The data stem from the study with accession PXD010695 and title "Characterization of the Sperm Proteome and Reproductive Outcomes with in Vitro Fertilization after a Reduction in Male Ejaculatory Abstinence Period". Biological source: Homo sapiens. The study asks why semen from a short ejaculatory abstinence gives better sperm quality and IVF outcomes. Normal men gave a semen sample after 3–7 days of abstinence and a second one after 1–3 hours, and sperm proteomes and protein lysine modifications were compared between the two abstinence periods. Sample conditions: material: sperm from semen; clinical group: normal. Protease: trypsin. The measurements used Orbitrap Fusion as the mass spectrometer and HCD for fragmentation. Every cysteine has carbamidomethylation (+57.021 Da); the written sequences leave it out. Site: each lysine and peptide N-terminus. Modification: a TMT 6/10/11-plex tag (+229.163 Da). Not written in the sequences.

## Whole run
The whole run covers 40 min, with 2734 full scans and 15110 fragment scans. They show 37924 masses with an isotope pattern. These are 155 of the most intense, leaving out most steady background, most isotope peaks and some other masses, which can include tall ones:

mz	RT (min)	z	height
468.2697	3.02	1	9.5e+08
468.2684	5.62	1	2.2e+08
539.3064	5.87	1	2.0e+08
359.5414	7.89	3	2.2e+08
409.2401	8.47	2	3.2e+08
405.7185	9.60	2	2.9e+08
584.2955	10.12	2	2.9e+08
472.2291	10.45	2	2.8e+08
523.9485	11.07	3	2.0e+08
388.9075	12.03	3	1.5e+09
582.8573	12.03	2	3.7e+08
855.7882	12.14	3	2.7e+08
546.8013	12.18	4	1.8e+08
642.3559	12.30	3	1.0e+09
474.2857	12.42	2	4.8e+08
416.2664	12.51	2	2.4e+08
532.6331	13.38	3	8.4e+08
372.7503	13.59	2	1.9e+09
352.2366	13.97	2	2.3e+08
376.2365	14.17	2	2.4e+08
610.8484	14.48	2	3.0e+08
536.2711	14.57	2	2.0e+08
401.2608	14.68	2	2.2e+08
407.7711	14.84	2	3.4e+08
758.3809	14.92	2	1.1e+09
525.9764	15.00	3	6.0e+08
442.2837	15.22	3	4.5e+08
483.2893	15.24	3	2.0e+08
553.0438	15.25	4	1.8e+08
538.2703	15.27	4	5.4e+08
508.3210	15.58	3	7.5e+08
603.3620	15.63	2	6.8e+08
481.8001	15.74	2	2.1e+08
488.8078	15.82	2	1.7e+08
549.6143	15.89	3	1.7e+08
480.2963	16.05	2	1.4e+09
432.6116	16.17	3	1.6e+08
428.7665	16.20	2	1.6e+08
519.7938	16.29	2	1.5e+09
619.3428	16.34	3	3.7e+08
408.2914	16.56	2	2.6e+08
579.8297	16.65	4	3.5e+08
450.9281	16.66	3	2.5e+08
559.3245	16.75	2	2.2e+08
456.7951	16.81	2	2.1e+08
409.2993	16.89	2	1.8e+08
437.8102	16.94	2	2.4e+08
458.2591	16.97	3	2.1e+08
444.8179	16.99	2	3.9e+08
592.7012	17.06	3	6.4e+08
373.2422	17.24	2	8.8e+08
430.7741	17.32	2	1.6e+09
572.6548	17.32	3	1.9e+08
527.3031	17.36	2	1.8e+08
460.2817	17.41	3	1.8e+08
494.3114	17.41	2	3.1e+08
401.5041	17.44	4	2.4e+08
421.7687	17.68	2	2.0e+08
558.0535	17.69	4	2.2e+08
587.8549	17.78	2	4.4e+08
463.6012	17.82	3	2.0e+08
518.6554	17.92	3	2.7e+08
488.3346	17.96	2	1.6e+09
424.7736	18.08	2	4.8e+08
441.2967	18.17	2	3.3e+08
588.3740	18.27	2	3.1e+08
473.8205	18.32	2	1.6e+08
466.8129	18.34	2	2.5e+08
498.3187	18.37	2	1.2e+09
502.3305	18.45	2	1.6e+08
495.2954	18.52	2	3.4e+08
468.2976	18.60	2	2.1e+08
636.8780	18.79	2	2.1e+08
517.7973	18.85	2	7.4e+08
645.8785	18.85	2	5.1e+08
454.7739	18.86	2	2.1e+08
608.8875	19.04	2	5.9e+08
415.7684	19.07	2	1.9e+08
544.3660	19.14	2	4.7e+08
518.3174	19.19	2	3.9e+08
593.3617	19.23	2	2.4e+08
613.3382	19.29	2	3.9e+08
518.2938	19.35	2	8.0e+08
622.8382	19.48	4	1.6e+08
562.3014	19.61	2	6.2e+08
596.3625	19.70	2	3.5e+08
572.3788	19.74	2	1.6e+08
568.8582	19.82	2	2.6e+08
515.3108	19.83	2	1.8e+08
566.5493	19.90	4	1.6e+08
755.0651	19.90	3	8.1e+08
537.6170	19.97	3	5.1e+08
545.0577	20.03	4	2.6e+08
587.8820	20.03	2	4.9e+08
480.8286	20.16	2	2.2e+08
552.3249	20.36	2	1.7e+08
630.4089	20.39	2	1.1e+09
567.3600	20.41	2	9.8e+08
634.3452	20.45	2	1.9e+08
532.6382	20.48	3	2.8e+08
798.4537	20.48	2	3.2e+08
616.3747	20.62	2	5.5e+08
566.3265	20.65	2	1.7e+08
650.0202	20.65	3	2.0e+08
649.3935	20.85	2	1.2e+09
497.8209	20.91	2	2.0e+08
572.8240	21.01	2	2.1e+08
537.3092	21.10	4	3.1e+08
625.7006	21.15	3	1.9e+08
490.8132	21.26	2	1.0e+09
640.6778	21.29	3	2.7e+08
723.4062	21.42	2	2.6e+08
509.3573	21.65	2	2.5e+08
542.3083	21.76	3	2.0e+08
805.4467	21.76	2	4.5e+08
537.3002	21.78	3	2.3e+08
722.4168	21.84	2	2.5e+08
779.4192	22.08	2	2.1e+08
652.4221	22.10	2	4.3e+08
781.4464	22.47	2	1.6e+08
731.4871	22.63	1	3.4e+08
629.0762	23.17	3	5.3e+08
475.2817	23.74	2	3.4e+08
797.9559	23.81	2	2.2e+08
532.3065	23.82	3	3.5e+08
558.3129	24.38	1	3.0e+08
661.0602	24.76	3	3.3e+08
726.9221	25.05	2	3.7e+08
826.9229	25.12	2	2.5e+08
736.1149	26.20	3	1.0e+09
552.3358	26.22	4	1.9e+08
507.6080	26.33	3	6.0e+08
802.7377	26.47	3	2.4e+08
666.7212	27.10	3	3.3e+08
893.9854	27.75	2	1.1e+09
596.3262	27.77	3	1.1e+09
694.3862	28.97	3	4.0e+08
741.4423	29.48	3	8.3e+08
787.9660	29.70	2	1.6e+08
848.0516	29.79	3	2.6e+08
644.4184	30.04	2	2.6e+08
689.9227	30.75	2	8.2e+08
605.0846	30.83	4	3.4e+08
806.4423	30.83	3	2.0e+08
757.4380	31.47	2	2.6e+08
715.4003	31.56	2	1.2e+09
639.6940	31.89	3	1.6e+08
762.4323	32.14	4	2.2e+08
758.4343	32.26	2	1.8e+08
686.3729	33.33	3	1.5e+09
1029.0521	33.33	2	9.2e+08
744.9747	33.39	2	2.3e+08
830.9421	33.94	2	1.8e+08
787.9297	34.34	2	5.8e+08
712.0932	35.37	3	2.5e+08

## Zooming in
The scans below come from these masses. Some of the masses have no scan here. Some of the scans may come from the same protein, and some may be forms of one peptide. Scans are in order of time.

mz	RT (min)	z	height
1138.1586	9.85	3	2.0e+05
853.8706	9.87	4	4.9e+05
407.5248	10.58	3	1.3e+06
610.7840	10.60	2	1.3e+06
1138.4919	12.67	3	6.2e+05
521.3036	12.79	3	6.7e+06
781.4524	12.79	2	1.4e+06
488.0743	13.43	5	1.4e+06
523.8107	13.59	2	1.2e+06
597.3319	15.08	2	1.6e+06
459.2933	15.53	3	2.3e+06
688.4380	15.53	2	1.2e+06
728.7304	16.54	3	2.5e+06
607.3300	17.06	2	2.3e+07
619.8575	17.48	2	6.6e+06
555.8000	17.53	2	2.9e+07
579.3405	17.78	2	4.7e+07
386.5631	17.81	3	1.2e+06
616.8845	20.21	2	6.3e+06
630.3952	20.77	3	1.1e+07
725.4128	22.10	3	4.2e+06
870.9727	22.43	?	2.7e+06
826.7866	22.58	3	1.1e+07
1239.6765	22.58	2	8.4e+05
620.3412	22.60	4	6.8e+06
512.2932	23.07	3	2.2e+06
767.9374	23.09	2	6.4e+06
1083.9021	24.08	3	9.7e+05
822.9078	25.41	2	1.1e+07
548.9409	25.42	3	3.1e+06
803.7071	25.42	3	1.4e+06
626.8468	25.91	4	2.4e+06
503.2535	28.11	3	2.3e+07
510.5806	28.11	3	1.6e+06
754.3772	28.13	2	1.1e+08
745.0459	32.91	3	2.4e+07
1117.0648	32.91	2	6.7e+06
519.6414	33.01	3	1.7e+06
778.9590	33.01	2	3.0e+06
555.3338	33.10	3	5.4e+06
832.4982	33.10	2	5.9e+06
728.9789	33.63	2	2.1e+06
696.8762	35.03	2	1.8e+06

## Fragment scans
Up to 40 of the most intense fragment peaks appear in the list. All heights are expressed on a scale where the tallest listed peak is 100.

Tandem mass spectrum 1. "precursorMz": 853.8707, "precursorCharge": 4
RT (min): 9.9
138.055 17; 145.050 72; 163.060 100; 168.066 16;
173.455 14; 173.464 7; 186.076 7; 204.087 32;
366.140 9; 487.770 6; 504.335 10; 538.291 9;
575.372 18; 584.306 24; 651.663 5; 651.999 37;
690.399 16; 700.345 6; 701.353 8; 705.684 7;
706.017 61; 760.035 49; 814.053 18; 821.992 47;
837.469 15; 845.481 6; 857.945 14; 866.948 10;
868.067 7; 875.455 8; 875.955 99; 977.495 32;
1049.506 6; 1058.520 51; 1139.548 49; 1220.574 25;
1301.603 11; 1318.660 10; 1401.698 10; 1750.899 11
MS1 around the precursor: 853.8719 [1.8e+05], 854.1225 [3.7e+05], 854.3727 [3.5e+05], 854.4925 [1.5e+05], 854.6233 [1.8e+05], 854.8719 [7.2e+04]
Explained peaks:
504.335: y3 +GAK
575.372: y4 +A
690.399: y5 +D
837.469: y6 +F
487.770: y7 2+ +H
538.291: y8 2+ +T
138.055: HexNAc fragment oxonium
168.066: HexNAc-2H2O oxonium
186.076: HexNAc-H2O oxonium
204.087: HexNAc oxonium
366.140: HexHexNAc oxonium
584.306: Y1 3+
651.999: Y2 3+
706.017: Y3 3+
760.035: Y4 3+
814.053: Y5 3+
875.955: Y1 2+
977.495: Y2 2+
1058.520: Y3 2+
1139.548: Y4 2+
1220.574: Y5 2+
1750.899: Y1
First choice: N[+1864.6342]ETHFDAGAK
Assignment confidence: good
Source protein: Angiotensin-converting enzyme (ACE, P12821)

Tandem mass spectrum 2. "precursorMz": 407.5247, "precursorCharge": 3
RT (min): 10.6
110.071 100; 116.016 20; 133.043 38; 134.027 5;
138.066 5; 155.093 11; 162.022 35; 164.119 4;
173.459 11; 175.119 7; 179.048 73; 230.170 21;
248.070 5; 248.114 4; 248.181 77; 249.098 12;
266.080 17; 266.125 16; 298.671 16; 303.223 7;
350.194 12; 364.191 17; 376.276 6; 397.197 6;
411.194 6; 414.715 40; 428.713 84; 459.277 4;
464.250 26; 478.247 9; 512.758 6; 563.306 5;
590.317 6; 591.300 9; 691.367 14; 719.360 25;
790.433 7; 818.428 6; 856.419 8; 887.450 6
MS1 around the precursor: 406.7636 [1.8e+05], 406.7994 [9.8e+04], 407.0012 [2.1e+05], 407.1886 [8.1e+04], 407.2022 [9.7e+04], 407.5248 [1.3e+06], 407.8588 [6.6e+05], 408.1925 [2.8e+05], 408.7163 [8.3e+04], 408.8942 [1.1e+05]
Explained peaks:
179.048: y1 +C
266.080: y2 +S
298.671: b3 2+ +HQT
364.191: b4 2+ +M
856.419: b5 +E
428.713: b5 2+
478.247: b6 2+ +V
248.070: y2-H2O
512.758: b7-H2O 2+
110.071: imm(H)
133.043: imm(C(cam))
230.170: whole tag
First choice: HQTMEVSC
Assignment confidence: firm
Source protein: Protein NDRG3 (NDRG3, Q9UGV2)

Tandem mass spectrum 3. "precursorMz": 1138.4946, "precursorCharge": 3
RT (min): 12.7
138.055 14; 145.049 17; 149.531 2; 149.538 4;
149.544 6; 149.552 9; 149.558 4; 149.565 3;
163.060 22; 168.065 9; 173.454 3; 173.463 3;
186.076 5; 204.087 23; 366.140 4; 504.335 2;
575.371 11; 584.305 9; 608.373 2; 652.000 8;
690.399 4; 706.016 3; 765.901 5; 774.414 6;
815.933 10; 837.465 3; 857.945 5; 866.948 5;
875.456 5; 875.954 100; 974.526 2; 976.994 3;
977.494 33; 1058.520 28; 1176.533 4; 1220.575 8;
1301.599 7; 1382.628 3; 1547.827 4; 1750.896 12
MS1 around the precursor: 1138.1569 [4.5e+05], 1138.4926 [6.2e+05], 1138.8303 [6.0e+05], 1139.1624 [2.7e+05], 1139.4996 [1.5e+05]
Explained peaks:
504.335: y3 +GAK
575.371: y4 +A
690.399: y5 +D
837.465: y6 +F
974.526: y7 +H
138.055: HexNAc fragment oxonium
168.065: HexNAc-2H2O oxonium
186.076: HexNAc-H2O oxonium
204.087: HexNAc oxonium
366.140: HexHexNAc oxonium
584.305: Y1 3+
652.000: Y2 3+
706.016: Y3 3+
774.414: Y0 2+
875.954: Y1 2+
977.494: Y2 2+
1058.520: Y3 2+
1220.575: Y5 2+
1547.827: Y0
1750.896: Y1
First choice: N[+1864.6342]ETHFDAGAK via the M+1 peak
Assignment confidence: good
Source protein: Angiotensin-converting enzyme (ACE, P12821)

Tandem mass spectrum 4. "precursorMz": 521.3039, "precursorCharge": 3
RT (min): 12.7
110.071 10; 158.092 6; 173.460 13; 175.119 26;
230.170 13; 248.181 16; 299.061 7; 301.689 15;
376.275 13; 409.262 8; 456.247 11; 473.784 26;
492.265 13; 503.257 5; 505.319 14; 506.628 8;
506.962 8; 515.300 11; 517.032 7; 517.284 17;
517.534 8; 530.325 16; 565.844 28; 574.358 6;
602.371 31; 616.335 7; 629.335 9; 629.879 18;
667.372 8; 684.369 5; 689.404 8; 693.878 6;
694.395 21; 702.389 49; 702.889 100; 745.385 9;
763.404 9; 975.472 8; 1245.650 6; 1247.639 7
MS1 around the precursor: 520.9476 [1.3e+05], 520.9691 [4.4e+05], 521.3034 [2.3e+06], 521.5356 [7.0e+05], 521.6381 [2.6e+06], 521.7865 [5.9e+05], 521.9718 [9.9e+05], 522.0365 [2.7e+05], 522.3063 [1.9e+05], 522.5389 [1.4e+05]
Explained peaks:
175.119: y1 +R
503.257: y4 +AQE
616.335: y5 +I
745.385: y6 +E
975.472: y8 +TE
409.262: b3 2+ +KTE
473.784: b4 2+ +E
530.325: b5 2+ +I
565.844: b6 2+ +A
629.879: b7 2+ +Q
694.395: b8 2+ +E
158.092: y1-NH3
515.300: precursor-H2O 3+
230.170: whole tag
First choice: KTEEIAQER
Assignment confidence: firm
Source protein: Kinesin-like protein KIF13B (KIF13B, Q9NQT8) (or a close relative)

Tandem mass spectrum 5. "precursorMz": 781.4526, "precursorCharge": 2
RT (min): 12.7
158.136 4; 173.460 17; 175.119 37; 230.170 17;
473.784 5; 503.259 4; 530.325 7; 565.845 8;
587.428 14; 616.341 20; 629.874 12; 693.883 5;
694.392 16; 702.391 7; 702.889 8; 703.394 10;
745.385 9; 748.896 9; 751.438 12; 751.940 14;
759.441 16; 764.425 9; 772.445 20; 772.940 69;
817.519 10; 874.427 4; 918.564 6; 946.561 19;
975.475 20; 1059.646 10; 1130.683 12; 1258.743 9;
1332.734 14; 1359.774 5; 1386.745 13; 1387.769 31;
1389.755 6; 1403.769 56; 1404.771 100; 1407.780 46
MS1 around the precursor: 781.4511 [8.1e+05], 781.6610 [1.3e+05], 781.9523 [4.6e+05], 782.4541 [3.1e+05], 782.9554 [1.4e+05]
Same neutral mass as scan 4, at another charge and at about the same time. Shared peaks include that scan's b6 2+, b7 2+, b8 2+, y1, y4, y5, y6 and y8.
Explained peaks:
175.119: y1 +R
503.259: y4 +AQE
616.341: y5 +I
745.385: y6 +E
874.427: y7 +E
975.475: y8 +T
587.428: b1 +K
817.519: b3 +TE
946.561: b4 +E
473.784: b4 2+
1059.646: b5 +I
530.325: b5 2+
1130.683: b6 +A
565.845: b6 2+
1258.743: b7 +Q
629.874: b7 2+
694.392: b8 2+ +E
918.564: a4
772.445: precursor-H2O 2+
772.940: precursor-NH3 2+
230.170: whole tag
First choice: KTEEIAQER
Assignment confidence: firm
Source protein: Kinesin-like protein KIF13B (KIF13B, Q9NQT8) (or a close relative)

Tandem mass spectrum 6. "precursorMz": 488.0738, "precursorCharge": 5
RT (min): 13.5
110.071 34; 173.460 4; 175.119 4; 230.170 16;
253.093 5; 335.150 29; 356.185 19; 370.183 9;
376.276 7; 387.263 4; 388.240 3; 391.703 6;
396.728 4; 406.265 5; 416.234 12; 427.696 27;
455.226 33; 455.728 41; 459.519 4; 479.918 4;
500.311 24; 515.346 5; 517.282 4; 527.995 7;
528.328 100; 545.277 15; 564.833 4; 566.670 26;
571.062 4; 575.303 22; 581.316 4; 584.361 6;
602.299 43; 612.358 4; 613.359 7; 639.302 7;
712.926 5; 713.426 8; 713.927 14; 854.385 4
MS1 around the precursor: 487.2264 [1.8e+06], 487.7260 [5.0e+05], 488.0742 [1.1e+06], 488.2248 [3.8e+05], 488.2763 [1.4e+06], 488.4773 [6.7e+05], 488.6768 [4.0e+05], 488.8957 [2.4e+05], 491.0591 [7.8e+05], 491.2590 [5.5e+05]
Explained peaks:
376.276: y1 +K
387.263: y4 2+ +QLR
500.311: y6 2+ +PE
564.833: y7 2+ +E
528.328: y9 3+ +PK
566.670: y10 3+ +D
612.358: y11 3+ +H
416.234: b2 +GE
545.277: b3 +E
602.299: b4 +G
370.183: b5 2+ +H
854.385: b6 +D
427.696: b6 2+
479.918: b9 3+ +PKE
515.346: y2-NH3
388.240: a2
517.282: a3
253.093: int. HD
584.361: int. PKE
110.071: imm(H)
230.170: whole tag
First choice: GEEGHDPKEPEQLRK
Assignment confidence: firm
Source protein: Heterogeneous nuclear ribonucleoprotein A3 (HNRNPA3, P51991)

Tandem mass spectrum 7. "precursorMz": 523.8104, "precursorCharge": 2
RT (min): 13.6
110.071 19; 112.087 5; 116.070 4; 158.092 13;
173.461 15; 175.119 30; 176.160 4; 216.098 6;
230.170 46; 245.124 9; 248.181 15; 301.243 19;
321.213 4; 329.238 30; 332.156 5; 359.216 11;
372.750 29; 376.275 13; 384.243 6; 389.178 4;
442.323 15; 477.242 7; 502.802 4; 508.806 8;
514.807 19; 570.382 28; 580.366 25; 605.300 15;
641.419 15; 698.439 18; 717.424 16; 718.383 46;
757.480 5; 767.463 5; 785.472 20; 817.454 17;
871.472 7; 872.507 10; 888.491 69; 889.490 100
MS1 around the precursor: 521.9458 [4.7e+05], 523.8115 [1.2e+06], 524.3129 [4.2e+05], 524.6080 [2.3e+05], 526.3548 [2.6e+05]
Explained peaks:
175.119: y1 +R
477.242: y5
605.300: y6 +Q
718.383: y7 +L
329.238: b1 +V
442.323: b2 +L
570.382: b3 +Q
641.419: b4 +A
698.439: b5 +G
785.472: b6 +S
872.507: b7 +S
158.092: y1-NH3
245.124: y2-NH3
332.156: y3-NH3
389.178: y4-NH3
767.463: b6-H2O
301.243: a1
757.480: a6
514.807: precursor-H2O 2+
216.098: int. AGS
112.087: imm(R-NH3)
230.170: whole tag
First choice: VLQAGSSR
Assignment confidence: firm
Source protein: Angiotensin-converting enzyme (ACE, P12821)

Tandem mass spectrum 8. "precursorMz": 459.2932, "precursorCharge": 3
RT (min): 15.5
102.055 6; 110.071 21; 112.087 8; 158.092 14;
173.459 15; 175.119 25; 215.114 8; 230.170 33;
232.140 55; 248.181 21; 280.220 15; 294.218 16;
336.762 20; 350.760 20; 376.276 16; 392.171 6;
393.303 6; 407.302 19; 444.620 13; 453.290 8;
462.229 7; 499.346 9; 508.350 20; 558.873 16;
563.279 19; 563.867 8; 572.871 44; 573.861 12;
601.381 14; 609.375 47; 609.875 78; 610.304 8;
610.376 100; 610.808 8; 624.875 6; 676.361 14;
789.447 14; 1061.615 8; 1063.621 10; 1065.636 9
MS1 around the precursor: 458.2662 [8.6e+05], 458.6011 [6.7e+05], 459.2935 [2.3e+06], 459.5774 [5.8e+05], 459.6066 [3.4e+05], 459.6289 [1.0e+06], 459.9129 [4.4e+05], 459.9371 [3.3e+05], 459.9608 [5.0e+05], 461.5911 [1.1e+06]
Explained peaks:
175.119: y1 +R
232.140: y2 +G
462.229: y4 +TE
563.279: y5 +T
676.361: y6 +L
789.447: y7 +I
294.218: b1 2+ +K
350.760: b2 2+ +I
407.302: b3 2+ +L
508.350: b5 2+ +TT
572.871: b6 2+ +E
601.381: b7 2+ +G
158.092: y1-NH3
215.114: y2-NH3
499.346: b5-H2O 2+
563.867: b6-H2O 2+
453.290: precursor-H2O 3+
102.055: imm(E)
112.087: imm(R-NH3)
230.170: whole tag
First choice: KILTTEGR
Assignment confidence: firm
Source protein: ATP-dependent RNA helicase A (DHX9, Q08211)

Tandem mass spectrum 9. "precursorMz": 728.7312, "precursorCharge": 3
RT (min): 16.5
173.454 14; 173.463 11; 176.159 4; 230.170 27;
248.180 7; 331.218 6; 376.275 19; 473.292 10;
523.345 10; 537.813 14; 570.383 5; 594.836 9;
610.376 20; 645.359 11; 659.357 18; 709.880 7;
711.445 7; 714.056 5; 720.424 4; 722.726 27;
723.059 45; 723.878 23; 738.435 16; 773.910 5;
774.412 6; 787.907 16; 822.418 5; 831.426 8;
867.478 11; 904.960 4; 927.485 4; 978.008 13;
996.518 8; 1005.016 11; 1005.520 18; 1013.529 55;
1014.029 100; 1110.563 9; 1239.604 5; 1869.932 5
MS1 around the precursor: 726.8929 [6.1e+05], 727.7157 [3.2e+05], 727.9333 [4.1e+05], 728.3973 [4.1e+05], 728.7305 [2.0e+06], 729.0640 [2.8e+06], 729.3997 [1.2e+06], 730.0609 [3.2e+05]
Explained peaks:
376.275: y1 +K
523.345: y2 +F
610.376: y3 +S
738.435: y4 +Q
867.478: y5 +E
996.518: y6 +E
1110.563: y7 +N
1239.604: y8 +E
927.485: y11 2+ +QKE
331.218: b1 +T
473.292: b4 2+ +QKE
537.813: b5 2+ +E
594.836: b6 2+ +N
659.357: b7 2+ +E
723.878: b8 2+ +E
787.907: b9 2+ +Q
831.426: b10 2+ +S
904.960: b11 2+ +F
720.424: y4-H2O
822.418: b10-H2O 2+
722.726: precursor-H2O 3+
723.059: precursor-NH3 3+
230.170: whole tag
First choice: TQKEENEEQSFK
Assignment confidence: firm
Source protein: Kinesin-like protein KIF13B (KIF13B, Q9NQT8)

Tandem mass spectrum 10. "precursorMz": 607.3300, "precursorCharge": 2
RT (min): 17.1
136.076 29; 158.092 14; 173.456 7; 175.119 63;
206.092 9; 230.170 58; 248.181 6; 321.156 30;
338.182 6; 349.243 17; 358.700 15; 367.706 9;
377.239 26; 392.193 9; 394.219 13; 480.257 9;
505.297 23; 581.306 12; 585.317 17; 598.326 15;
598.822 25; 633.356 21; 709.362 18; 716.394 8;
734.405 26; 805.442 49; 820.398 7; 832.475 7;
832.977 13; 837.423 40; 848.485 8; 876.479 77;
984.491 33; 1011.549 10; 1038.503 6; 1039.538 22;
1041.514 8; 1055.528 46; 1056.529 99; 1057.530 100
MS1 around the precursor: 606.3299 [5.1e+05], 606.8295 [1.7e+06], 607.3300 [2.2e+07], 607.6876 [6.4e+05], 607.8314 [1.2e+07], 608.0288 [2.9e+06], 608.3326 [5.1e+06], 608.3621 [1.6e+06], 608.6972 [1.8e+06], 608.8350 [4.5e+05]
Explained peaks:
175.119: y1 +R
338.182: y2 +Y
480.257: y4 +AA
581.306: y5 +T
709.362: y6 +Q
837.423: y7 +Q
377.239: b1 +F
505.297: b2 +Q
633.356: b3 +Q
734.405: b4 +T
805.442: b5 +A
876.479: b6 +A
1039.538: b7 +Y
158.092: y1-NH3
321.156: y2-NH3
392.193: y3-NH3
820.398: y7-NH3
716.394: b4-H2O
349.243: a1
848.485: a6
1011.549: a7
598.326: precursor-H2O 2+
598.822: precursor-NH3 2+
136.076: imm(Y)
230.170: whole tag
First choice: FQQTAAYR
Assignment confidence: firm
Source protein: Leucine zipper transcription factor-like protein 1 (LZTFL1, Q9NQ48)

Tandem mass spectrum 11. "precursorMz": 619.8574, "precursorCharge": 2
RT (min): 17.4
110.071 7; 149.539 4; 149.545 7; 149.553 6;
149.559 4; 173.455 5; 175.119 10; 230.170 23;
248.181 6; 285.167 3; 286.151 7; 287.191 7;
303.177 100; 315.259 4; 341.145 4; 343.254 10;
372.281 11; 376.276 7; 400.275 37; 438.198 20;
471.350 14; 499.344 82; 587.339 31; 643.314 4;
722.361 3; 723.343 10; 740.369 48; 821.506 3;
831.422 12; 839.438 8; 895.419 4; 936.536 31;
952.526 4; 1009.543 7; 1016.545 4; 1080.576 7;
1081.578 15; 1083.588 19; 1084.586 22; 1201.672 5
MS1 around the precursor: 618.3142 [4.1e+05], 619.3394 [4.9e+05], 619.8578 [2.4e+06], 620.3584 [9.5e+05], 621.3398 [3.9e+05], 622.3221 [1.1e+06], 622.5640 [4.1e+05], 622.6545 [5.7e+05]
Explained peaks:
175.119: y1 +R
303.177: y2 +Q
643.314: y6
740.369: y7 +P
839.438: y8 +V
952.526: y9 +L
287.191: b1 +G
400.275: b2 +L
499.344: b3 +V
821.506: b7
936.536: b8 +D
285.167: y2-H2O
286.151: y2-NH3
722.361: y7-H2O
723.343: y7-NH3
372.281: a2
471.350: a3
341.145: int. PGAD
438.198: int. PPGAD
230.170: whole tag
First choice: GLVPPGADQR
Assignment confidence: firm
Source protein: Glutamine-rich protein 2 (QRICH2, Q9H0J4)

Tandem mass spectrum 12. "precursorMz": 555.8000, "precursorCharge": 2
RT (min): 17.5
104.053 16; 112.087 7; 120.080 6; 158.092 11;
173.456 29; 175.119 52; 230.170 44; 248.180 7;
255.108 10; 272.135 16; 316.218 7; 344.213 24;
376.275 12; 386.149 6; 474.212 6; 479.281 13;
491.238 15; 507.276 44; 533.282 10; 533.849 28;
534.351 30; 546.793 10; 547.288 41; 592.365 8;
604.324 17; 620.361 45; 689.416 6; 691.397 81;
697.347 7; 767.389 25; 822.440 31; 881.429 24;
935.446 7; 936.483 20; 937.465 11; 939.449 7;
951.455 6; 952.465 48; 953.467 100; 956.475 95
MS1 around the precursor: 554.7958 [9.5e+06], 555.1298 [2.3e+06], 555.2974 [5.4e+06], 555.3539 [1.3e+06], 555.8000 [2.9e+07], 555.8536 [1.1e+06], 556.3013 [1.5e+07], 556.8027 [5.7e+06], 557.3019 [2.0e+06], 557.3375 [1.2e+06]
Explained peaks:
175.119: y1 +R
491.238: y4 +AMN
604.324: y5 +I
767.389: y6 +Y
344.213: b1 +N
507.276: b2 +Y
620.361: b3 +I
691.397: b4 +A
822.440: b5 +M
936.483: b6 +N
158.092: y1-NH3
272.135: y2-NH3
474.212: y4-NH3
316.218: a1
479.281: a2
592.365: a3
546.793: precursor-H2O 2+
547.288: precursor-NH3 2+
104.053: imm(M)
112.087: imm(R-NH3)
230.170: whole tag
First choice: NYIAMNR
Assignment confidence: firm
Source protein: Cilia- and flagella-associated protein 77 (CFAP77, Q6ZQR2)

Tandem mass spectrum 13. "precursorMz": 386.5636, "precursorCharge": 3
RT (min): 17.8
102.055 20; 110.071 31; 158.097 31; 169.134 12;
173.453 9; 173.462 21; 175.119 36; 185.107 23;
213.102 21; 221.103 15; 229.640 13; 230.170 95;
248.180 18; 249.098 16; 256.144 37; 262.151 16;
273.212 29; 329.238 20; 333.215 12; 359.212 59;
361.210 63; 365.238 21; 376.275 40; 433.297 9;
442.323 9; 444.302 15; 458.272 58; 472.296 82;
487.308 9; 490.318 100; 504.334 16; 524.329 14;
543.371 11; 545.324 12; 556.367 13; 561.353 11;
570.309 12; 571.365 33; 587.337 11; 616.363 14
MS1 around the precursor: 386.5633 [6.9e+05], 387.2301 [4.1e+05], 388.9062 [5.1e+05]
Explained peaks:
175.119: y1 +R
262.151: y2 +S
458.272: y4 +PV
229.640: y4 2+
359.212: b1 +E
472.296: b2 +L
571.365: b3 +V
444.302: a2
543.371: a3
102.055: imm(E)
230.170: whole tag
First choice: ELVEPVSR
Assignment confidence: firm
Source protein: Very long-chain specific acyl-CoA dehydrogenase, mitochondrial (ACADVL, P49748)

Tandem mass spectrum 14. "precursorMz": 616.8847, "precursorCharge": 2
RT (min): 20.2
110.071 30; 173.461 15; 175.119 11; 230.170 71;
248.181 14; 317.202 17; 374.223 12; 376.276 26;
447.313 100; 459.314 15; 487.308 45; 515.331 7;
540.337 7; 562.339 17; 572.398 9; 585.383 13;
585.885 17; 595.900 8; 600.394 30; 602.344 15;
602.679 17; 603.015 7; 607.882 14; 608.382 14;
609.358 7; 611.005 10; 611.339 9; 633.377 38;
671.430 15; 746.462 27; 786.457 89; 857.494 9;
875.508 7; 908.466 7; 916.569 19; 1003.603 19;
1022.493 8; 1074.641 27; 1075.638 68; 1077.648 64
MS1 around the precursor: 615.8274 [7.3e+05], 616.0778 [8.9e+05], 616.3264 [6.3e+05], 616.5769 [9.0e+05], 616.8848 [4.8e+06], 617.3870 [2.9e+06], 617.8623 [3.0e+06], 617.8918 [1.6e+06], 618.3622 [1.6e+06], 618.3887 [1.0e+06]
Explained peaks:
376.276: y1 +K
447.313: y2 +A
562.339: y3 +D
633.377: y4 +A
746.462: y5 +I
916.569: y7 +GL
317.202: b1 +S
374.223: b2 +G
487.308: b3 +L
600.394: b4 +I
671.430: b5 +A
786.457: b6 +D
857.494: b7 +A
459.314: a3
572.398: a4
607.882: precursor-H2O 2+
230.170: whole tag
608.382: precursor-H2O 2+ iso1
First choice: SGLIADAK
Assignment confidence: firm
Source protein: Proteasome subunit alpha type-5 (PSMA5, P28066)

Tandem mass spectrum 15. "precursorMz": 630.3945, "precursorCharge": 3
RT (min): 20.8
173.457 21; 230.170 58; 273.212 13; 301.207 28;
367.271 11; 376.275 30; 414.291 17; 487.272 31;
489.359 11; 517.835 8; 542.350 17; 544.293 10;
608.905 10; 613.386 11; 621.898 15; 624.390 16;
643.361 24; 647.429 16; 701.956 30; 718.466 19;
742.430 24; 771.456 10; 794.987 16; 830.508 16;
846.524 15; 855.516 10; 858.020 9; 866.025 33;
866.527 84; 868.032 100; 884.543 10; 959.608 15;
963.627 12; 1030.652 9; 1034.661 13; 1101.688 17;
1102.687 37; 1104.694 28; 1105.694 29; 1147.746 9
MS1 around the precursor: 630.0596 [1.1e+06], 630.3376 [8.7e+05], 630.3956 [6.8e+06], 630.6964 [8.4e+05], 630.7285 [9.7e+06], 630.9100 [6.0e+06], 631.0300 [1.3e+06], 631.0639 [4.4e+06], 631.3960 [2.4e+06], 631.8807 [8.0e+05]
Explained peaks:
376.275: y1 +K
1034.661: y5
517.835: y5 2+
1147.746: y6 +L
643.361: b4
742.430: b5 +V
855.516: b6 +L
624.390: precursor-H2O 3+
230.170: whole tag
First choice: LNADVLKTAEK
Assignment confidence: good
Source protein: GTPase-activating protein and VPS9 domain-containing protein 1 (GAPVD1, Q14C86)
Likely co-fragmented peptide: ALQASALK, 2+, precursor 630.41. Ions: b2 414.291, y2 489.359, b3 542.350, b4 613.386, y4 647.429, y5 718.466, b6 771.456, y6 846.524, b7 884.543, y7 959.608

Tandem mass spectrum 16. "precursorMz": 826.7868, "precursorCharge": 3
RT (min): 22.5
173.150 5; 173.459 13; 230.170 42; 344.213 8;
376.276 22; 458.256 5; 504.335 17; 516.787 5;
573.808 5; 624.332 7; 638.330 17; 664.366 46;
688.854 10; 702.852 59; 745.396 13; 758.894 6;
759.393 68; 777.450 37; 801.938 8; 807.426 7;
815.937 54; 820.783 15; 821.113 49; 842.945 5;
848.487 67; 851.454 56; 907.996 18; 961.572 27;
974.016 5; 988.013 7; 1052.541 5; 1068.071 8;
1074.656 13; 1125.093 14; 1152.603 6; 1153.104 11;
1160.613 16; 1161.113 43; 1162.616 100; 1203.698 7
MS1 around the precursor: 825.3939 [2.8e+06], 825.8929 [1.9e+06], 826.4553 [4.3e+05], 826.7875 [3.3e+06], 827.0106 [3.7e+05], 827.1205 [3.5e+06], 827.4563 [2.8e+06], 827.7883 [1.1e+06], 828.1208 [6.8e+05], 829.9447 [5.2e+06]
Explained peaks:
376.276: y1 +K
504.335: y2 +Q
664.366: y3 +C
777.450: y4 +L
848.487: y5 +A
961.572: y6 +I
1074.656: y7 +L
1203.698: y8 +E
1068.071: y14 2+
344.213: b1 +N
458.256: b2 +N
516.787: b5 2+ +CGK
573.808: b6 2+ +N
638.330: b7 2+ +E
702.852: b8 2+ +E
759.393: b9 2+ +L
815.937: b10 2+ +I
851.454: b11 2+ +A
907.996: b12 2+ +L
988.013: b13 2+ +C
807.426: b10-NH3 2+
842.945: b11-NH3 2+
820.783: precursor-H2O 3+
821.113: precursor-NH3 3+
230.170: whole tag
First choice: NNCGKNEELIALCQK
Assignment confidence: firm
Source protein: Beta-defensin 106 (DEFB106A, Q8N104)

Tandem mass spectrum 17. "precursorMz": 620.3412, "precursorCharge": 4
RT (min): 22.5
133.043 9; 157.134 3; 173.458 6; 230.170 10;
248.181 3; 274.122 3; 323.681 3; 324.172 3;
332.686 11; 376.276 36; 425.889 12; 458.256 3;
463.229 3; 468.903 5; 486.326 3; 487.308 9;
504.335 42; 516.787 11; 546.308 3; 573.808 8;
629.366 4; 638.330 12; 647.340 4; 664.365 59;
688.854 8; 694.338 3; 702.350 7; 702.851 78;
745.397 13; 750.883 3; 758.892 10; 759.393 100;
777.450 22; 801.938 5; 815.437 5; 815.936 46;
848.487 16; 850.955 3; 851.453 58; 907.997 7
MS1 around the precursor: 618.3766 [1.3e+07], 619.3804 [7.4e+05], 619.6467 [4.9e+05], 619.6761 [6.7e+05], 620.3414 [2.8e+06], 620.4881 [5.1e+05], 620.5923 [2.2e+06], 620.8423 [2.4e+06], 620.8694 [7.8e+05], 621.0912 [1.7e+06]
Same neutral mass as scan 16, in a different charge state and at about the same time. The peaks in common include that scan's b10 2+, b11 2+, b12 2+, y1, y2, y3, y4 and y5.
Explained peaks:
376.276: y1 +K
504.335: y2 +Q
664.365: y3 +C
332.686: y3 2+
777.450: y4 +L
848.487: y5 +A
458.256: b2 +NN
516.787: b5 2+ +CGK
573.808: b6 2+ +N
638.330: b7 2+ +E
702.851: b8 2+ +E
759.393: b9 2+ +L
815.936: b10 2+ +I
851.453: b11 2+ +A
907.997: b12 2+ +L
486.326: y2-H2O
487.308: y2-NH3
647.340: y3-NH3
324.172: y3-NH3 2+
694.338: b8-NH3 2+
750.883: b9-NH3 2+
274.122: int. LC
133.043: imm(C(cam))
230.170: whole tag
First choice: NNCGKNEELIALCQK
Assignment confidence: firm
Source protein: Beta-defensin 106 (DEFB106A, Q8N104)

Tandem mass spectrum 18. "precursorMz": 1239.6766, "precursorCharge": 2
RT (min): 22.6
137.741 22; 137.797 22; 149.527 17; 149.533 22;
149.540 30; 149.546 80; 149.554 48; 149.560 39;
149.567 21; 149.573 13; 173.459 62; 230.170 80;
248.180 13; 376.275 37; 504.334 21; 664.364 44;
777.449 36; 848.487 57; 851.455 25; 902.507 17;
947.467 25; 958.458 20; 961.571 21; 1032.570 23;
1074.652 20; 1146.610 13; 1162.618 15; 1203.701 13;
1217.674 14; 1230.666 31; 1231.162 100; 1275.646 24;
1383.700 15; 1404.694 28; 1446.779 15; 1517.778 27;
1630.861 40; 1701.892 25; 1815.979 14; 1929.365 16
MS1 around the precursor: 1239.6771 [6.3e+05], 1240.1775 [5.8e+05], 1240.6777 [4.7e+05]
The same neutral mass as scan 16, in a different charge state and at about the same time. Shared peaks include that scan's y1, y2, y3, y4, y5, y6, y7 and y8.
Explained peaks:
376.275: y1 +K
504.334: y2 +Q
664.364: y3 +C
777.449: y4 +L
848.487: y5 +A
961.571: y6 +I
1074.652: y7 +L
1203.701: y8 +E
1446.779: y10 +NE
1032.570: b5
1146.610: b6 +N
1275.646: b7 +E
1404.694: b8 +E
1517.778: b9 +L
1630.861: b10 +I
1701.892: b11 +A
851.455: b11 2+
1230.666: precursor-H2O 2+
1231.162: precursor-NH3 2+
230.170: whole tag
First choice: NNCGKNEELIALCQK
Assignment confidence: firm
Source protein: Beta-defensin 106 (DEFB106A, Q8N104)

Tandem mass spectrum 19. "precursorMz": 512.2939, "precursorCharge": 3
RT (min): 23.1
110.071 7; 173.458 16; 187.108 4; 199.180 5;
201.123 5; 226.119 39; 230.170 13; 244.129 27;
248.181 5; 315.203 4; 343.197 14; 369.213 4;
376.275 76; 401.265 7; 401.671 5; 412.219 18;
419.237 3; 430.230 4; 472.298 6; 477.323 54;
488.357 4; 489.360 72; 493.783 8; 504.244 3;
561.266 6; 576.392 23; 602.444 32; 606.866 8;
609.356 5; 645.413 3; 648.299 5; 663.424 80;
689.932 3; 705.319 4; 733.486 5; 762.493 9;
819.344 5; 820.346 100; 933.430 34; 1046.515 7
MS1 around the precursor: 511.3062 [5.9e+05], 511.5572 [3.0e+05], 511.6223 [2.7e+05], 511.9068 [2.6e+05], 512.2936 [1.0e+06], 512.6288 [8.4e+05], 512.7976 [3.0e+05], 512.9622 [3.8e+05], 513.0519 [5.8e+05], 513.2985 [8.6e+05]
Explained peaks:
376.275: y1 +K
489.360: y2 +L
602.444: y3 +L
504.244: b2 +NC
561.266: b3 +G
648.299: b4 +S
705.319: b5 +G
820.346: b6 +D
933.430: b7 +I
1046.515: b8 +L
230.170: whole tag
First choice: NCGSGDILLK
Assignment confidence: firm
Source protein: Protein Njmu-R1 (C17orf75, Q9HAS0)

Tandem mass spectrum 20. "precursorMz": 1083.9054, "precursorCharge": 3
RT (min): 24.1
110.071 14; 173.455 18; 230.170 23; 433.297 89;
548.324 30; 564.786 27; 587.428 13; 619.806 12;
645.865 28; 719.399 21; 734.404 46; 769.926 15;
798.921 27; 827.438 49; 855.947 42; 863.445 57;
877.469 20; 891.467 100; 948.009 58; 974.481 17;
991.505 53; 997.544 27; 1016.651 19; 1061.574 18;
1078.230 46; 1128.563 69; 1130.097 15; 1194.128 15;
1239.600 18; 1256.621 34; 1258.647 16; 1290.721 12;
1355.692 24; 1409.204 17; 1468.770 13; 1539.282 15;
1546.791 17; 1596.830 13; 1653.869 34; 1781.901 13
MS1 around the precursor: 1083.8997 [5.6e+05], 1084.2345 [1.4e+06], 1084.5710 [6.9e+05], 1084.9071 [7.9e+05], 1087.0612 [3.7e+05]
Explained peaks:
433.297: y2 +GK
548.324: y3 +D
734.404: y4 +W
863.445: y5 +E
991.505: y6 +Q
1128.563: y7 +H
564.786: y7 2+
1256.621: y8 +Q
1355.692: y9 +V
1468.770: y10 +L
1596.830: y12 +GA
798.921: y12 2+
587.428: b1 +K
1016.651: b5
1290.721: b7 +CN
645.865: b7 2+
719.399: b8 2+ +F
769.926: b9 2+ +T
1653.869: b10 +D
827.438: b10 2+
855.947: b11 2+ +G
891.467: b12 2+ +A
948.009: b13 2+ +L
997.544: b14 2+ +V
1061.574: b15 2+ +Q
1130.097: b16 2+ +H
1194.128: b17 2+ +Q
1258.647: b18 2+ +E
1409.204: b20 2+ +WD
974.481: y6-NH3
1239.600: y8-NH3
619.806: y8-H2O 2+
1078.230: precursor-NH3 3+
110.071: imm(H)
230.170: whole tag
First choice: KTQTVCNFTDGALVQHQEWDGK
Assignment confidence: firm
Source protein: Fatty acid-binding protein 5 (FABP5, Q01469)

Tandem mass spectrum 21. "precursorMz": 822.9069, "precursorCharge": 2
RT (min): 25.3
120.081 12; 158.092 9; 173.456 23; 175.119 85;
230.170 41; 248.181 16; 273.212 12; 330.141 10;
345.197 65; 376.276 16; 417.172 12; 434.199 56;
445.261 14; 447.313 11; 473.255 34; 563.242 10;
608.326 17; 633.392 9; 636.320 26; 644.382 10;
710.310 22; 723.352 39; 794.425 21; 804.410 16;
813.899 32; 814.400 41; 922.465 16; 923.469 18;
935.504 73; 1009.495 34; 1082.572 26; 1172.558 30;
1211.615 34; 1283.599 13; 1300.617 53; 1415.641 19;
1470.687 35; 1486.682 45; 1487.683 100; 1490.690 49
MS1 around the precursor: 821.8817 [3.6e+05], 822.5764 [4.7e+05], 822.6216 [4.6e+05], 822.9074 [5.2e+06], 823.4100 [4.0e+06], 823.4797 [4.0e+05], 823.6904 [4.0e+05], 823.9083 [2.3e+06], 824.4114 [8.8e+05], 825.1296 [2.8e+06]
Explained peaks:
175.119: y1 +R
434.199: y4 +SGD
563.242: y5 +E
710.310: y6 +F
922.465: y8 +VI
1009.495: y9 +S
1172.558: y10 +Y
1300.617: y11 +Q
345.197: b1 +D
473.255: b2 +Q
636.320: b3 +Y
723.352: b4 +S
935.504: b6 +VI
1082.572: b7 +F
1211.615: b8 +E
1470.687: b11 +SGD
158.092: y1-NH3
330.141: y3-NH3
417.172: y4-NH3
1283.599: y11-NH3
804.410: b5-H2O
445.261: a2
608.326: a3
813.899: precursor-H2O 2+
814.400: precursor-NH3 2+
120.081: imm(F)
230.170: whole tag
923.469: y8 iso1
First choice: DQYSVIFESGDR
Assignment confidence: firm
Source protein: Eukaryotic translation initiation factor 3 subunit B (EIF3B, P55884)

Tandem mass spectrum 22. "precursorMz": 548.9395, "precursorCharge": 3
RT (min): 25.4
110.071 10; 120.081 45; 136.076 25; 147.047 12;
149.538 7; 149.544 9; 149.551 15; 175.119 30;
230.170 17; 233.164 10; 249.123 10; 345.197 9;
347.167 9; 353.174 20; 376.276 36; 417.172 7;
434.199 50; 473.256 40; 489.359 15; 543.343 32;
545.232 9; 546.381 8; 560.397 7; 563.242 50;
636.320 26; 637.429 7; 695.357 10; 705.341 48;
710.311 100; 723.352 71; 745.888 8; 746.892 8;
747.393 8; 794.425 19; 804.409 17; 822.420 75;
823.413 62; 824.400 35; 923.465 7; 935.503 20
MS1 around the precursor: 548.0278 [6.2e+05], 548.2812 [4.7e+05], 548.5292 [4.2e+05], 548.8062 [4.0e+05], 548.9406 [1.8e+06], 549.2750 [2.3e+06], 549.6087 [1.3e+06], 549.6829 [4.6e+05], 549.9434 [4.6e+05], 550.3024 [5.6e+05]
Same neutral mass as scan 21, at another charge and at about the same time. Recurring here: scan 21's b2, b3, b4, b6, y1, y4, y5 and y6.
Explained peaks:
175.119: y1 +R
347.167: y3 +GD
434.199: y4 +S
563.242: y5 +E
710.311: y6 +F
345.197: b1 +D
473.256: b2 +Q
636.320: b3 +Y
723.352: b4 +S
822.420: b5 +V
935.503: b6 +I
417.172: y4-NH3
545.232: y5-H2O
705.341: b4-H2O
804.409: b5-H2O
695.357: a4
794.425: a5
120.081: imm(F)
136.076: imm(Y)
230.170: whole tag
First choice: DQYSVIFESGDR
Assignment confidence: firm
Source protein: Eukaryotic translation initiation factor 3 subunit B (EIF3B, P55884)

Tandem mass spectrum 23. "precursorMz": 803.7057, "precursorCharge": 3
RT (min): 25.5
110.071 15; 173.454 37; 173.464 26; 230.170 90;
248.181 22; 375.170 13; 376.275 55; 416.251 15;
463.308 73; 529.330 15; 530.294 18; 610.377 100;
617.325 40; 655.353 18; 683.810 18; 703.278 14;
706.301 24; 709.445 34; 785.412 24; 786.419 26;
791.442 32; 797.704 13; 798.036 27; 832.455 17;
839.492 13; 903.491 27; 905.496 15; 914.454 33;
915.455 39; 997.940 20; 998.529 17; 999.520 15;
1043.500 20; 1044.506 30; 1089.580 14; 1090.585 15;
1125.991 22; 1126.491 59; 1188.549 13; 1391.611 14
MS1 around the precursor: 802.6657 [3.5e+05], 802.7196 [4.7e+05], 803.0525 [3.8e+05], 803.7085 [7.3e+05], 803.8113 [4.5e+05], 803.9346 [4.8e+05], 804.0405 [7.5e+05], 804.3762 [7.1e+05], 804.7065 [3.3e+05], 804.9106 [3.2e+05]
Explained peaks:
376.275: y1 +K
463.308: y2 +S
610.377: y3 +F
709.445: y4 +V
683.810: y10 2+
416.251: b1 +W
530.294: b2 +N
617.325: b3 +S
785.412: b5 +PA
914.454: b6 +E
1043.500: b7 +E
797.704: precursor-H2O 3+
798.036: precursor-NH3 3+
230.170: whole tag
915.455: b6 iso1
First choice: WNSPAEEGSSDCEVFSK plus a sodium ion in place of a proton (+21.982 Da), site not determined
Assignment confidence: good
Source protein: Heat shock 70 kDa protein 4 (HSPA4, P34932)

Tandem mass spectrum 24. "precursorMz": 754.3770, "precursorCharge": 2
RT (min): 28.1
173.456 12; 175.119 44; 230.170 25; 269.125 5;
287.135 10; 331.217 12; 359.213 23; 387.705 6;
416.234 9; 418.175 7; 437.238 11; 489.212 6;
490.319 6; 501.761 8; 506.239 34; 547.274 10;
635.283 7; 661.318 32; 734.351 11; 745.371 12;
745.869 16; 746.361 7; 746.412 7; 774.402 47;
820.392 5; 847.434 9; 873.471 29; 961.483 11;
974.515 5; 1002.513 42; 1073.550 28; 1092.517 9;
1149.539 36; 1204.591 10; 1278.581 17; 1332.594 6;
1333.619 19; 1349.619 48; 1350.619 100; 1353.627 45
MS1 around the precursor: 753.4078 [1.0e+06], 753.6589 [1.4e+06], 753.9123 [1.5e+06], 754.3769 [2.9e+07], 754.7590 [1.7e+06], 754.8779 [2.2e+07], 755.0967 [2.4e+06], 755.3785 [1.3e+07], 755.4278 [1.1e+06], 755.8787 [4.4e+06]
Explained peaks:
175.119: y1 +R
506.239: y4 +AME
635.283: y5 +E
734.351: y6 +V
847.434: y7 +I
961.483: y8 +N
1092.517: y9 +M
1149.539: y10 +G
359.213: b1 +E
416.234: b2 +G
547.274: b3 +M
661.318: b4 +N
774.402: b5 +I
873.471: b6 +V
1002.513: b7 +E
1073.550: b8 +A
1204.591: b9 +M
287.135: y2-NH3
418.175: y3-NH3
489.212: y4-NH3
331.217: a1
746.412: a5
974.515: a7
745.371: precursor-H2O 2+
745.869: precursor-NH3 2+
230.170: whole tag
First choice: EGMNIVEAMER
Assignment confidence: firm
Source protein: Peptidyl-prolyl cis-trans isomerase A (PPIA, P62937)

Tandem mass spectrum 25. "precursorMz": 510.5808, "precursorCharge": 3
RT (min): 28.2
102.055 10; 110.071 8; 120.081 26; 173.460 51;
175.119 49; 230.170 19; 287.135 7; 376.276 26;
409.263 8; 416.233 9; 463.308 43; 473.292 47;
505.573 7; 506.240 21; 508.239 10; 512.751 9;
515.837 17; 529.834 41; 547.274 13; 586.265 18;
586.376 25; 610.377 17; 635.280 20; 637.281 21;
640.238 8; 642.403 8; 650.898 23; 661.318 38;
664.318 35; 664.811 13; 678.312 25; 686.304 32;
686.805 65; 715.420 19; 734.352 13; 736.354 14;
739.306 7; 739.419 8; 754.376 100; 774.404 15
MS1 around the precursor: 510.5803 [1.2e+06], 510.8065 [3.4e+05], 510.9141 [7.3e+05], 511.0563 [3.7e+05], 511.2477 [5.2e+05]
Against scan 24, the neutral mass is about 21.98 Da heavier. Recurring here: that scan's b2, b3, b4, b5, y1 and y4.
Explained peaks:
175.119: y1 +R
506.240: y4 +AME
586.265: y10 2+
416.233: b2 +EG
547.274: b3 +M
661.318: b4 +N
774.404: b5 +I
287.135: y2-NH3
640.238: y5-NH3
739.306: y6-NH3
102.055: imm(E)
230.170: whole tag
First choice: EGMNIVEAMER with a sodium ion in place of a proton (+21.982 Da) (unlocalised)
Assignment confidence: good
Source protein: Peptidyl-prolyl cis-trans isomerase A (PPIA, P62937)

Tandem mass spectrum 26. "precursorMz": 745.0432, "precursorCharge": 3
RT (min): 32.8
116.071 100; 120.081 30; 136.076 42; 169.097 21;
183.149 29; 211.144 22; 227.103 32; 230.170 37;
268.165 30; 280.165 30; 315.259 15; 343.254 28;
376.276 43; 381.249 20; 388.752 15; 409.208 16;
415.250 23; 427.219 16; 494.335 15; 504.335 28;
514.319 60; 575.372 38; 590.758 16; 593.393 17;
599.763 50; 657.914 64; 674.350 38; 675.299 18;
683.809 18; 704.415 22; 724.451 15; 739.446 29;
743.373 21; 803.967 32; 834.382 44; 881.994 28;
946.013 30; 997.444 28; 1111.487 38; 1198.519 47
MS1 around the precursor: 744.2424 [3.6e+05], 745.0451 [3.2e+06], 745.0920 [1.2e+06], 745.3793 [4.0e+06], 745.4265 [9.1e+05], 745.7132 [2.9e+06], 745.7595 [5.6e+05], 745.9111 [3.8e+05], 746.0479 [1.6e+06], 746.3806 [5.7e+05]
Explained peaks:
116.071: y1 +P
415.250: b2 +NA
514.319: b3 +V
674.350: b4 +C
834.382: b5 +C
997.444: b6 +Y
1111.487: b7 +N
1198.519: b8 +S
227.103: y2-H2O
427.219: y4-H2O
268.165: int. PAV
381.249: int. PAVI
494.335: int. PAVIL
136.076: imm(Y)
230.170: whole tag
First choice: NAVCCYNSPAVILPISEP
Assignment confidence: good
Source protein: Sperm microtubule inner protein 6 (SPMIP6, Q8NCR6)

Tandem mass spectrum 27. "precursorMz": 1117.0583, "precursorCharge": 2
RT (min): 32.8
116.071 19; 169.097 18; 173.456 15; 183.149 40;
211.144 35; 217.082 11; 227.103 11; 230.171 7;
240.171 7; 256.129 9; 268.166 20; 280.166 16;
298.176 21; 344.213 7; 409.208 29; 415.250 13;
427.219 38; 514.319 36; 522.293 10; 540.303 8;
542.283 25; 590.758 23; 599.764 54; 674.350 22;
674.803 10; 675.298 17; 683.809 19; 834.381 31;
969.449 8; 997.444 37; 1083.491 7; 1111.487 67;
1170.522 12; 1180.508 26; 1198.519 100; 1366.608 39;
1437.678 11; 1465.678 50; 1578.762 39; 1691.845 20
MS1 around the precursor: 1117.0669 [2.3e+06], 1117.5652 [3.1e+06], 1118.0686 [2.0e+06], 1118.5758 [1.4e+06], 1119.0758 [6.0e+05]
The same neutral mass as scan 26, in a different charge state and at about the same time. Shared peaks include scan 26's b2, b3, b4, b5, b6, b7, b8 and y1.
Explained peaks:
116.071: y1 +P
542.283: y5
344.213: b1 +N
415.250: b2 +A
514.319: b3 +V
674.350: b4 +C
834.381: b5 +C
997.444: b6 +Y
1111.487: b7 +N
1198.519: b8 +S
1366.608: b10 +PA
1465.678: b11 +V
1578.762: b12 +I
1691.845: b13 +L
227.103: y2-H2O
427.219: y4-H2O
1180.508: b8-H2O
969.449: a6
1083.491: a7
1170.522: a8
1437.678: a11
169.097: int. PA
183.149: int. LP-CO
211.144: int. LP
217.082: int. SE
256.129: int. SPA
268.166: int. PAV
280.166: int. PIS-H2O
298.176: int. PIS
230.171: whole tag
First choice: NAVCCYNSPAVILPISEP
Assignment confidence: good
Source protein: Sperm microtubule inner protein 6 (SPMIP6, Q8NCR6)

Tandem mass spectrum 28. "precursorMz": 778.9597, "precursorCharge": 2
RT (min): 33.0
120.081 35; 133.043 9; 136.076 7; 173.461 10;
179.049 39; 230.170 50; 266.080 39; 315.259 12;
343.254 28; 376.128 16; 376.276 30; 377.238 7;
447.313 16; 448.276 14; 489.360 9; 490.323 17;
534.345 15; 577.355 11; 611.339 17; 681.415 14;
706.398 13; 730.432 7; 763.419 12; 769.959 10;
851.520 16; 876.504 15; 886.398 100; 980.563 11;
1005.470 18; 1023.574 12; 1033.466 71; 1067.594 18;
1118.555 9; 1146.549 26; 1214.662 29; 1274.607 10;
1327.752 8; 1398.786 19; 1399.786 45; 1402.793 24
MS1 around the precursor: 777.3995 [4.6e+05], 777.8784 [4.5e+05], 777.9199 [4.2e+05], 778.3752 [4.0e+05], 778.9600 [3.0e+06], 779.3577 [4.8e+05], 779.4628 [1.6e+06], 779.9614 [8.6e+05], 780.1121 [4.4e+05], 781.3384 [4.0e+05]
Explained peaks:
376.276: y1 +K
447.313: y2 +A
534.345: y3 +S
681.415: y4 +F
851.520: y6 +GL
980.563: y7 +E
1067.594: y8 +S
1214.662: y9 +F
343.254: b1 +L
490.323: b2 +F
577.355: b3 +S
706.398: b4 +E
763.419: b5 +G
876.504: b6 +L
1023.574: b7 +F
315.259: a1
769.959: precursor-H2O 2+
120.081: imm(F)
230.170: whole tag
First choice: LFSEGLFSAK
Assignment confidence: firm
Source protein: GTPase-activating protein and VPS9 domain-containing protein 1 (GAPVD1, Q14C86)

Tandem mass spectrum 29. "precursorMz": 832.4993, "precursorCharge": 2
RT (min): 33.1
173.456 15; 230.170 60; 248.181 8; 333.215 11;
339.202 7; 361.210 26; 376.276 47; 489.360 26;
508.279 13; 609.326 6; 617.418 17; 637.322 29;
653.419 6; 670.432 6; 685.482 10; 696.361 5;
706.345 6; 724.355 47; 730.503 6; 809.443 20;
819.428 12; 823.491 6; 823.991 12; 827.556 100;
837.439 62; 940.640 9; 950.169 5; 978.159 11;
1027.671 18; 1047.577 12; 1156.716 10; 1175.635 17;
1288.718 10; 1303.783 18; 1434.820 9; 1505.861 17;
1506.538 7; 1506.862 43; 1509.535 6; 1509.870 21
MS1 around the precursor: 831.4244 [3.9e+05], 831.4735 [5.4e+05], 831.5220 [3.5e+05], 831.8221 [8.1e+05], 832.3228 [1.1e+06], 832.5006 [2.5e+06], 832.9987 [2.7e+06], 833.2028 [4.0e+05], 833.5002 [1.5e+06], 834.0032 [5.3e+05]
Explained peaks:
376.276: y1 +K
489.360: y2 +I
617.418: y3 +Q
730.503: y4 +L
827.556: y5 +P
940.640: y6 +L
1027.671: y7 +S
1156.716: y8 +E
1303.783: y9 +F
361.210: b1 +M
508.279: b2 +F
637.322: b3 +E
724.355: b4 +S
837.439: b5 +L
1047.577: b7 +PL
1175.635: b8 +Q
1288.718: b9 +I
706.345: b4-H2O
819.428: b5-H2O
333.215: a1
609.326: a3
696.361: a4
809.443: a5
823.491: precursor-H2O 2+
823.991: precursor-NH3 2+
339.202: int. PLQ
230.170: whole tag
First choice: MFESLPLQIK
Assignment confidence: firm
Source protein: Inositol polyphosphate 4-phosphatase type II (INPP4B, O15327)

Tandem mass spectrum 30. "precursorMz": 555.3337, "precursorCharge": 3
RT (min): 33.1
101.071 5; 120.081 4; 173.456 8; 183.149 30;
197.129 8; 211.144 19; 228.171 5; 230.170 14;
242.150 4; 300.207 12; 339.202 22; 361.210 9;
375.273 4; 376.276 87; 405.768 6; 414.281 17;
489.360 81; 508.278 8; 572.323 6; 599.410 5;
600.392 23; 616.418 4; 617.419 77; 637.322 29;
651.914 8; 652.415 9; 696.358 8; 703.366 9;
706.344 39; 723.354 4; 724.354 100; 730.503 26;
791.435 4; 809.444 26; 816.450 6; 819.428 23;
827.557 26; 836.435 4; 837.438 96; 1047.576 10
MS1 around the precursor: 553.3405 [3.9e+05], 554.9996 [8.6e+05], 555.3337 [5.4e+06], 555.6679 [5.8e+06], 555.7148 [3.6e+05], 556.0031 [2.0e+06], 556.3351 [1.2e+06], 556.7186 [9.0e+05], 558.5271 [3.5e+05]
Same neutral mass as scan 29, in a different charge state and at about the same time. The peaks in common include scan 29's b4, b5, b7, y1, y2, y3, y4 and y5.
Explained peaks:
376.276: y1 +K
489.360: y2 +I
617.419: y3 +Q
730.503: y4 +L
827.557: y5 +P
414.281: y5 2+
361.210: b1 +M
508.278: b2 +F
637.322: b3 +E
724.354: b4 +S
837.438: b5 +L
1047.576: b7 +PL
599.410: y3-H2O
600.392: y3-NH3
405.768: y5-NH3 2+
706.344: b4-H2O
819.428: b5-H2O
696.358: a4
809.444: a5
183.149: int. LP-CO
211.144: int. LP
242.150: int. LQ
339.202: int. PLQ
101.071: imm(Q)
120.081: imm(F)
230.170: whole tag
First choice: MFESLPLQIK
Assignment confidence: firm
Source protein: Inositol polyphosphate 4-phosphatase type II (INPP4B, O15327)

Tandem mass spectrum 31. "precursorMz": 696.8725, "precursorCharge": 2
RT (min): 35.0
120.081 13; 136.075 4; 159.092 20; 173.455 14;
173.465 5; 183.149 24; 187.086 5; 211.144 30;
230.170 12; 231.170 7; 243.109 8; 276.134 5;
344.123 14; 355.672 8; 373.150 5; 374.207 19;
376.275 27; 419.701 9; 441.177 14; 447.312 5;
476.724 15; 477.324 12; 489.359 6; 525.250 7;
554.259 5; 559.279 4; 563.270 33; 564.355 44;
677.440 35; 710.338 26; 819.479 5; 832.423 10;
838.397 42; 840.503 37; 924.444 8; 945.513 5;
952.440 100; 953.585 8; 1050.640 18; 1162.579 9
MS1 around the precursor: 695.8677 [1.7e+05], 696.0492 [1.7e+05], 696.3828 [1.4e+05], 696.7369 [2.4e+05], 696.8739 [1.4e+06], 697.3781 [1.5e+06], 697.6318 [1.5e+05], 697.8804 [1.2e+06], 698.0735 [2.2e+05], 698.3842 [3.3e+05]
Explained peaks:
231.170: y2 +IV
563.270: b3 +DSM
710.338: b4 +F
838.397: b5 +Q
952.440: b6 +N
1162.579: b8 +PL
924.444: a6
120.081: imm(F)
230.170: whole tag
First choice: DSMFQNPLIV
Assignment confidence: firm
Source protein: Cilia- and flagella-associated protein 77 (CFAP77, Q6ZQR2)

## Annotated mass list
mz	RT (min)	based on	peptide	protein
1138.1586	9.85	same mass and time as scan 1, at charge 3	N[+1864.6342]ETHFDAGAK	ACE
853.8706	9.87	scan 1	N[+1864.6342]ETHFDAGAK	ACE
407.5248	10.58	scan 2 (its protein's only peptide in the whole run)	HQTMEVSC	NDRG3 (rests on one peptide)
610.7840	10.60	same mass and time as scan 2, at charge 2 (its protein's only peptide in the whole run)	HQTMEVSC	NDRG3 (rests on one peptide)
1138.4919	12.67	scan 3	N[+1864.6342]ETHFDAGAK via the M+1 peak	ACE
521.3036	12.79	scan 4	KTEEIAQER	KIF13B (or a close relative)
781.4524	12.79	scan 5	KTEEIAQER	KIF13B (or a close relative)
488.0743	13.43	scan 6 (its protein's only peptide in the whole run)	GEEGHDPKEPEQLRK	HNRNPA3 (rests on one peptide)
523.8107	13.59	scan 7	VLQAGSSR	ACE
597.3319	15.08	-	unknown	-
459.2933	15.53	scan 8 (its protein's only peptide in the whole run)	KILTTEGR	DHX9 (rests on one peptide)
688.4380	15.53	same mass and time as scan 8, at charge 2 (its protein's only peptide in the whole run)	KILTTEGR	DHX9 (rests on one peptide)
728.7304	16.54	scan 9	TQKEENEEQSFK	KIF13B
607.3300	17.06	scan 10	FQQTAAYR	LZTFL1
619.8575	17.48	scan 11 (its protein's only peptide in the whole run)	GLVPPGADQR	QRICH2 (rests on one peptide)
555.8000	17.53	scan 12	NYIAMNR	CFAP77
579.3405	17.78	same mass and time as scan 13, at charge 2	ELVEPVSR	ACADVL
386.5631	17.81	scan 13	ELVEPVSR	ACADVL
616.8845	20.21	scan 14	SGLIADAK	PSMA5
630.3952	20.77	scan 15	LNADVLKTAEK	GAPVD1
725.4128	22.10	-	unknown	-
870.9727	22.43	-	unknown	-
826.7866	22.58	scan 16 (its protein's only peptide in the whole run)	NNCGKNEELIALCQK	DEFB106A (rests on one peptide)
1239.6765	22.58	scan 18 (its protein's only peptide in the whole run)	NNCGKNEELIALCQK	DEFB106A (rests on one peptide)
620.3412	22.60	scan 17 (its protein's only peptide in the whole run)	NNCGKNEELIALCQK	DEFB106A (rests on one peptide)
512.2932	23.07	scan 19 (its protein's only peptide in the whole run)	NCGSGDILLK	C17orf75 (rests on one peptide)
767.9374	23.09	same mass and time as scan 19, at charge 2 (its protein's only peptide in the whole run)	NCGSGDILLK	C17orf75 (rests on one peptide)
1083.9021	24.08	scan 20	KTQTVCNFTDGALVQHQEWDGK	FABP5
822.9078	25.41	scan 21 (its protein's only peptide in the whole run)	DQYSVIFESGDR	EIF3B (rests on one peptide)
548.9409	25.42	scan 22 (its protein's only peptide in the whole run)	DQYSVIFESGDR	EIF3B (rests on one peptide)
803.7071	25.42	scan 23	WNSPAEEGSSDCEVFSK, carrying a sodium ion in place of a proton (+21.982 Da) at an undetermined site	HSPA4
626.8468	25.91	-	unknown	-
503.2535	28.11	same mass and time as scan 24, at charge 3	EGMNIVEAMER	PPIA
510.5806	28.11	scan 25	EGMNIVEAMER with a sodium ion in place of a proton (+21.982 Da); the site is not settled	PPIA
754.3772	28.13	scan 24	EGMNIVEAMER	PPIA
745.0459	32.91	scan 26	NAVCCYNSPAVILPISEP	SPMIP6
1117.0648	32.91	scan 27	NAVCCYNSPAVILPISEP	SPMIP6
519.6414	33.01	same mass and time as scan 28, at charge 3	LFSEGLFSAK	GAPVD1
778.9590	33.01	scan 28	LFSEGLFSAK	GAPVD1
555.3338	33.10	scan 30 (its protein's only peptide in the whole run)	MFESLPLQIK	INPP4B (rests on one peptide)
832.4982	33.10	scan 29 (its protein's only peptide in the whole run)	MFESLPLQIK	INPP4B (rests on one peptide)
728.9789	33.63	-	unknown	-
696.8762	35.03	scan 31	DSMFQNPLIV	CFAP77

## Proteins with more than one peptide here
- Scans 1, 3 and 7: 2 peptides of Angiotensin-converting enzyme (ACE, P12821). These scans cover residues 509-518 and 572-579 of its 1306 residues.
- Scans 4, 5 and 9: 2 peptides of Kinesin-like protein KIF13B (KIF13B, Q9NQT8). These scans cover residues 134-145 and 417-425 of its 1826 residues. 1 of the peptides could also come from a close relative.
- Scans 12 and 31: 2 peptides of Cilia- and flagella-associated protein 77 (CFAP77, Q6ZQR2). These scans cover residues 55-64 and 155-161 of its 320 residues.
- Scans 15 and 28: 2 peptides of GTPase-activating protein and VPS9 domain-containing protein 1 (GAPVD1, Q14C86). These scans cover residues 30-40 and 184-193 of its 1478 residues.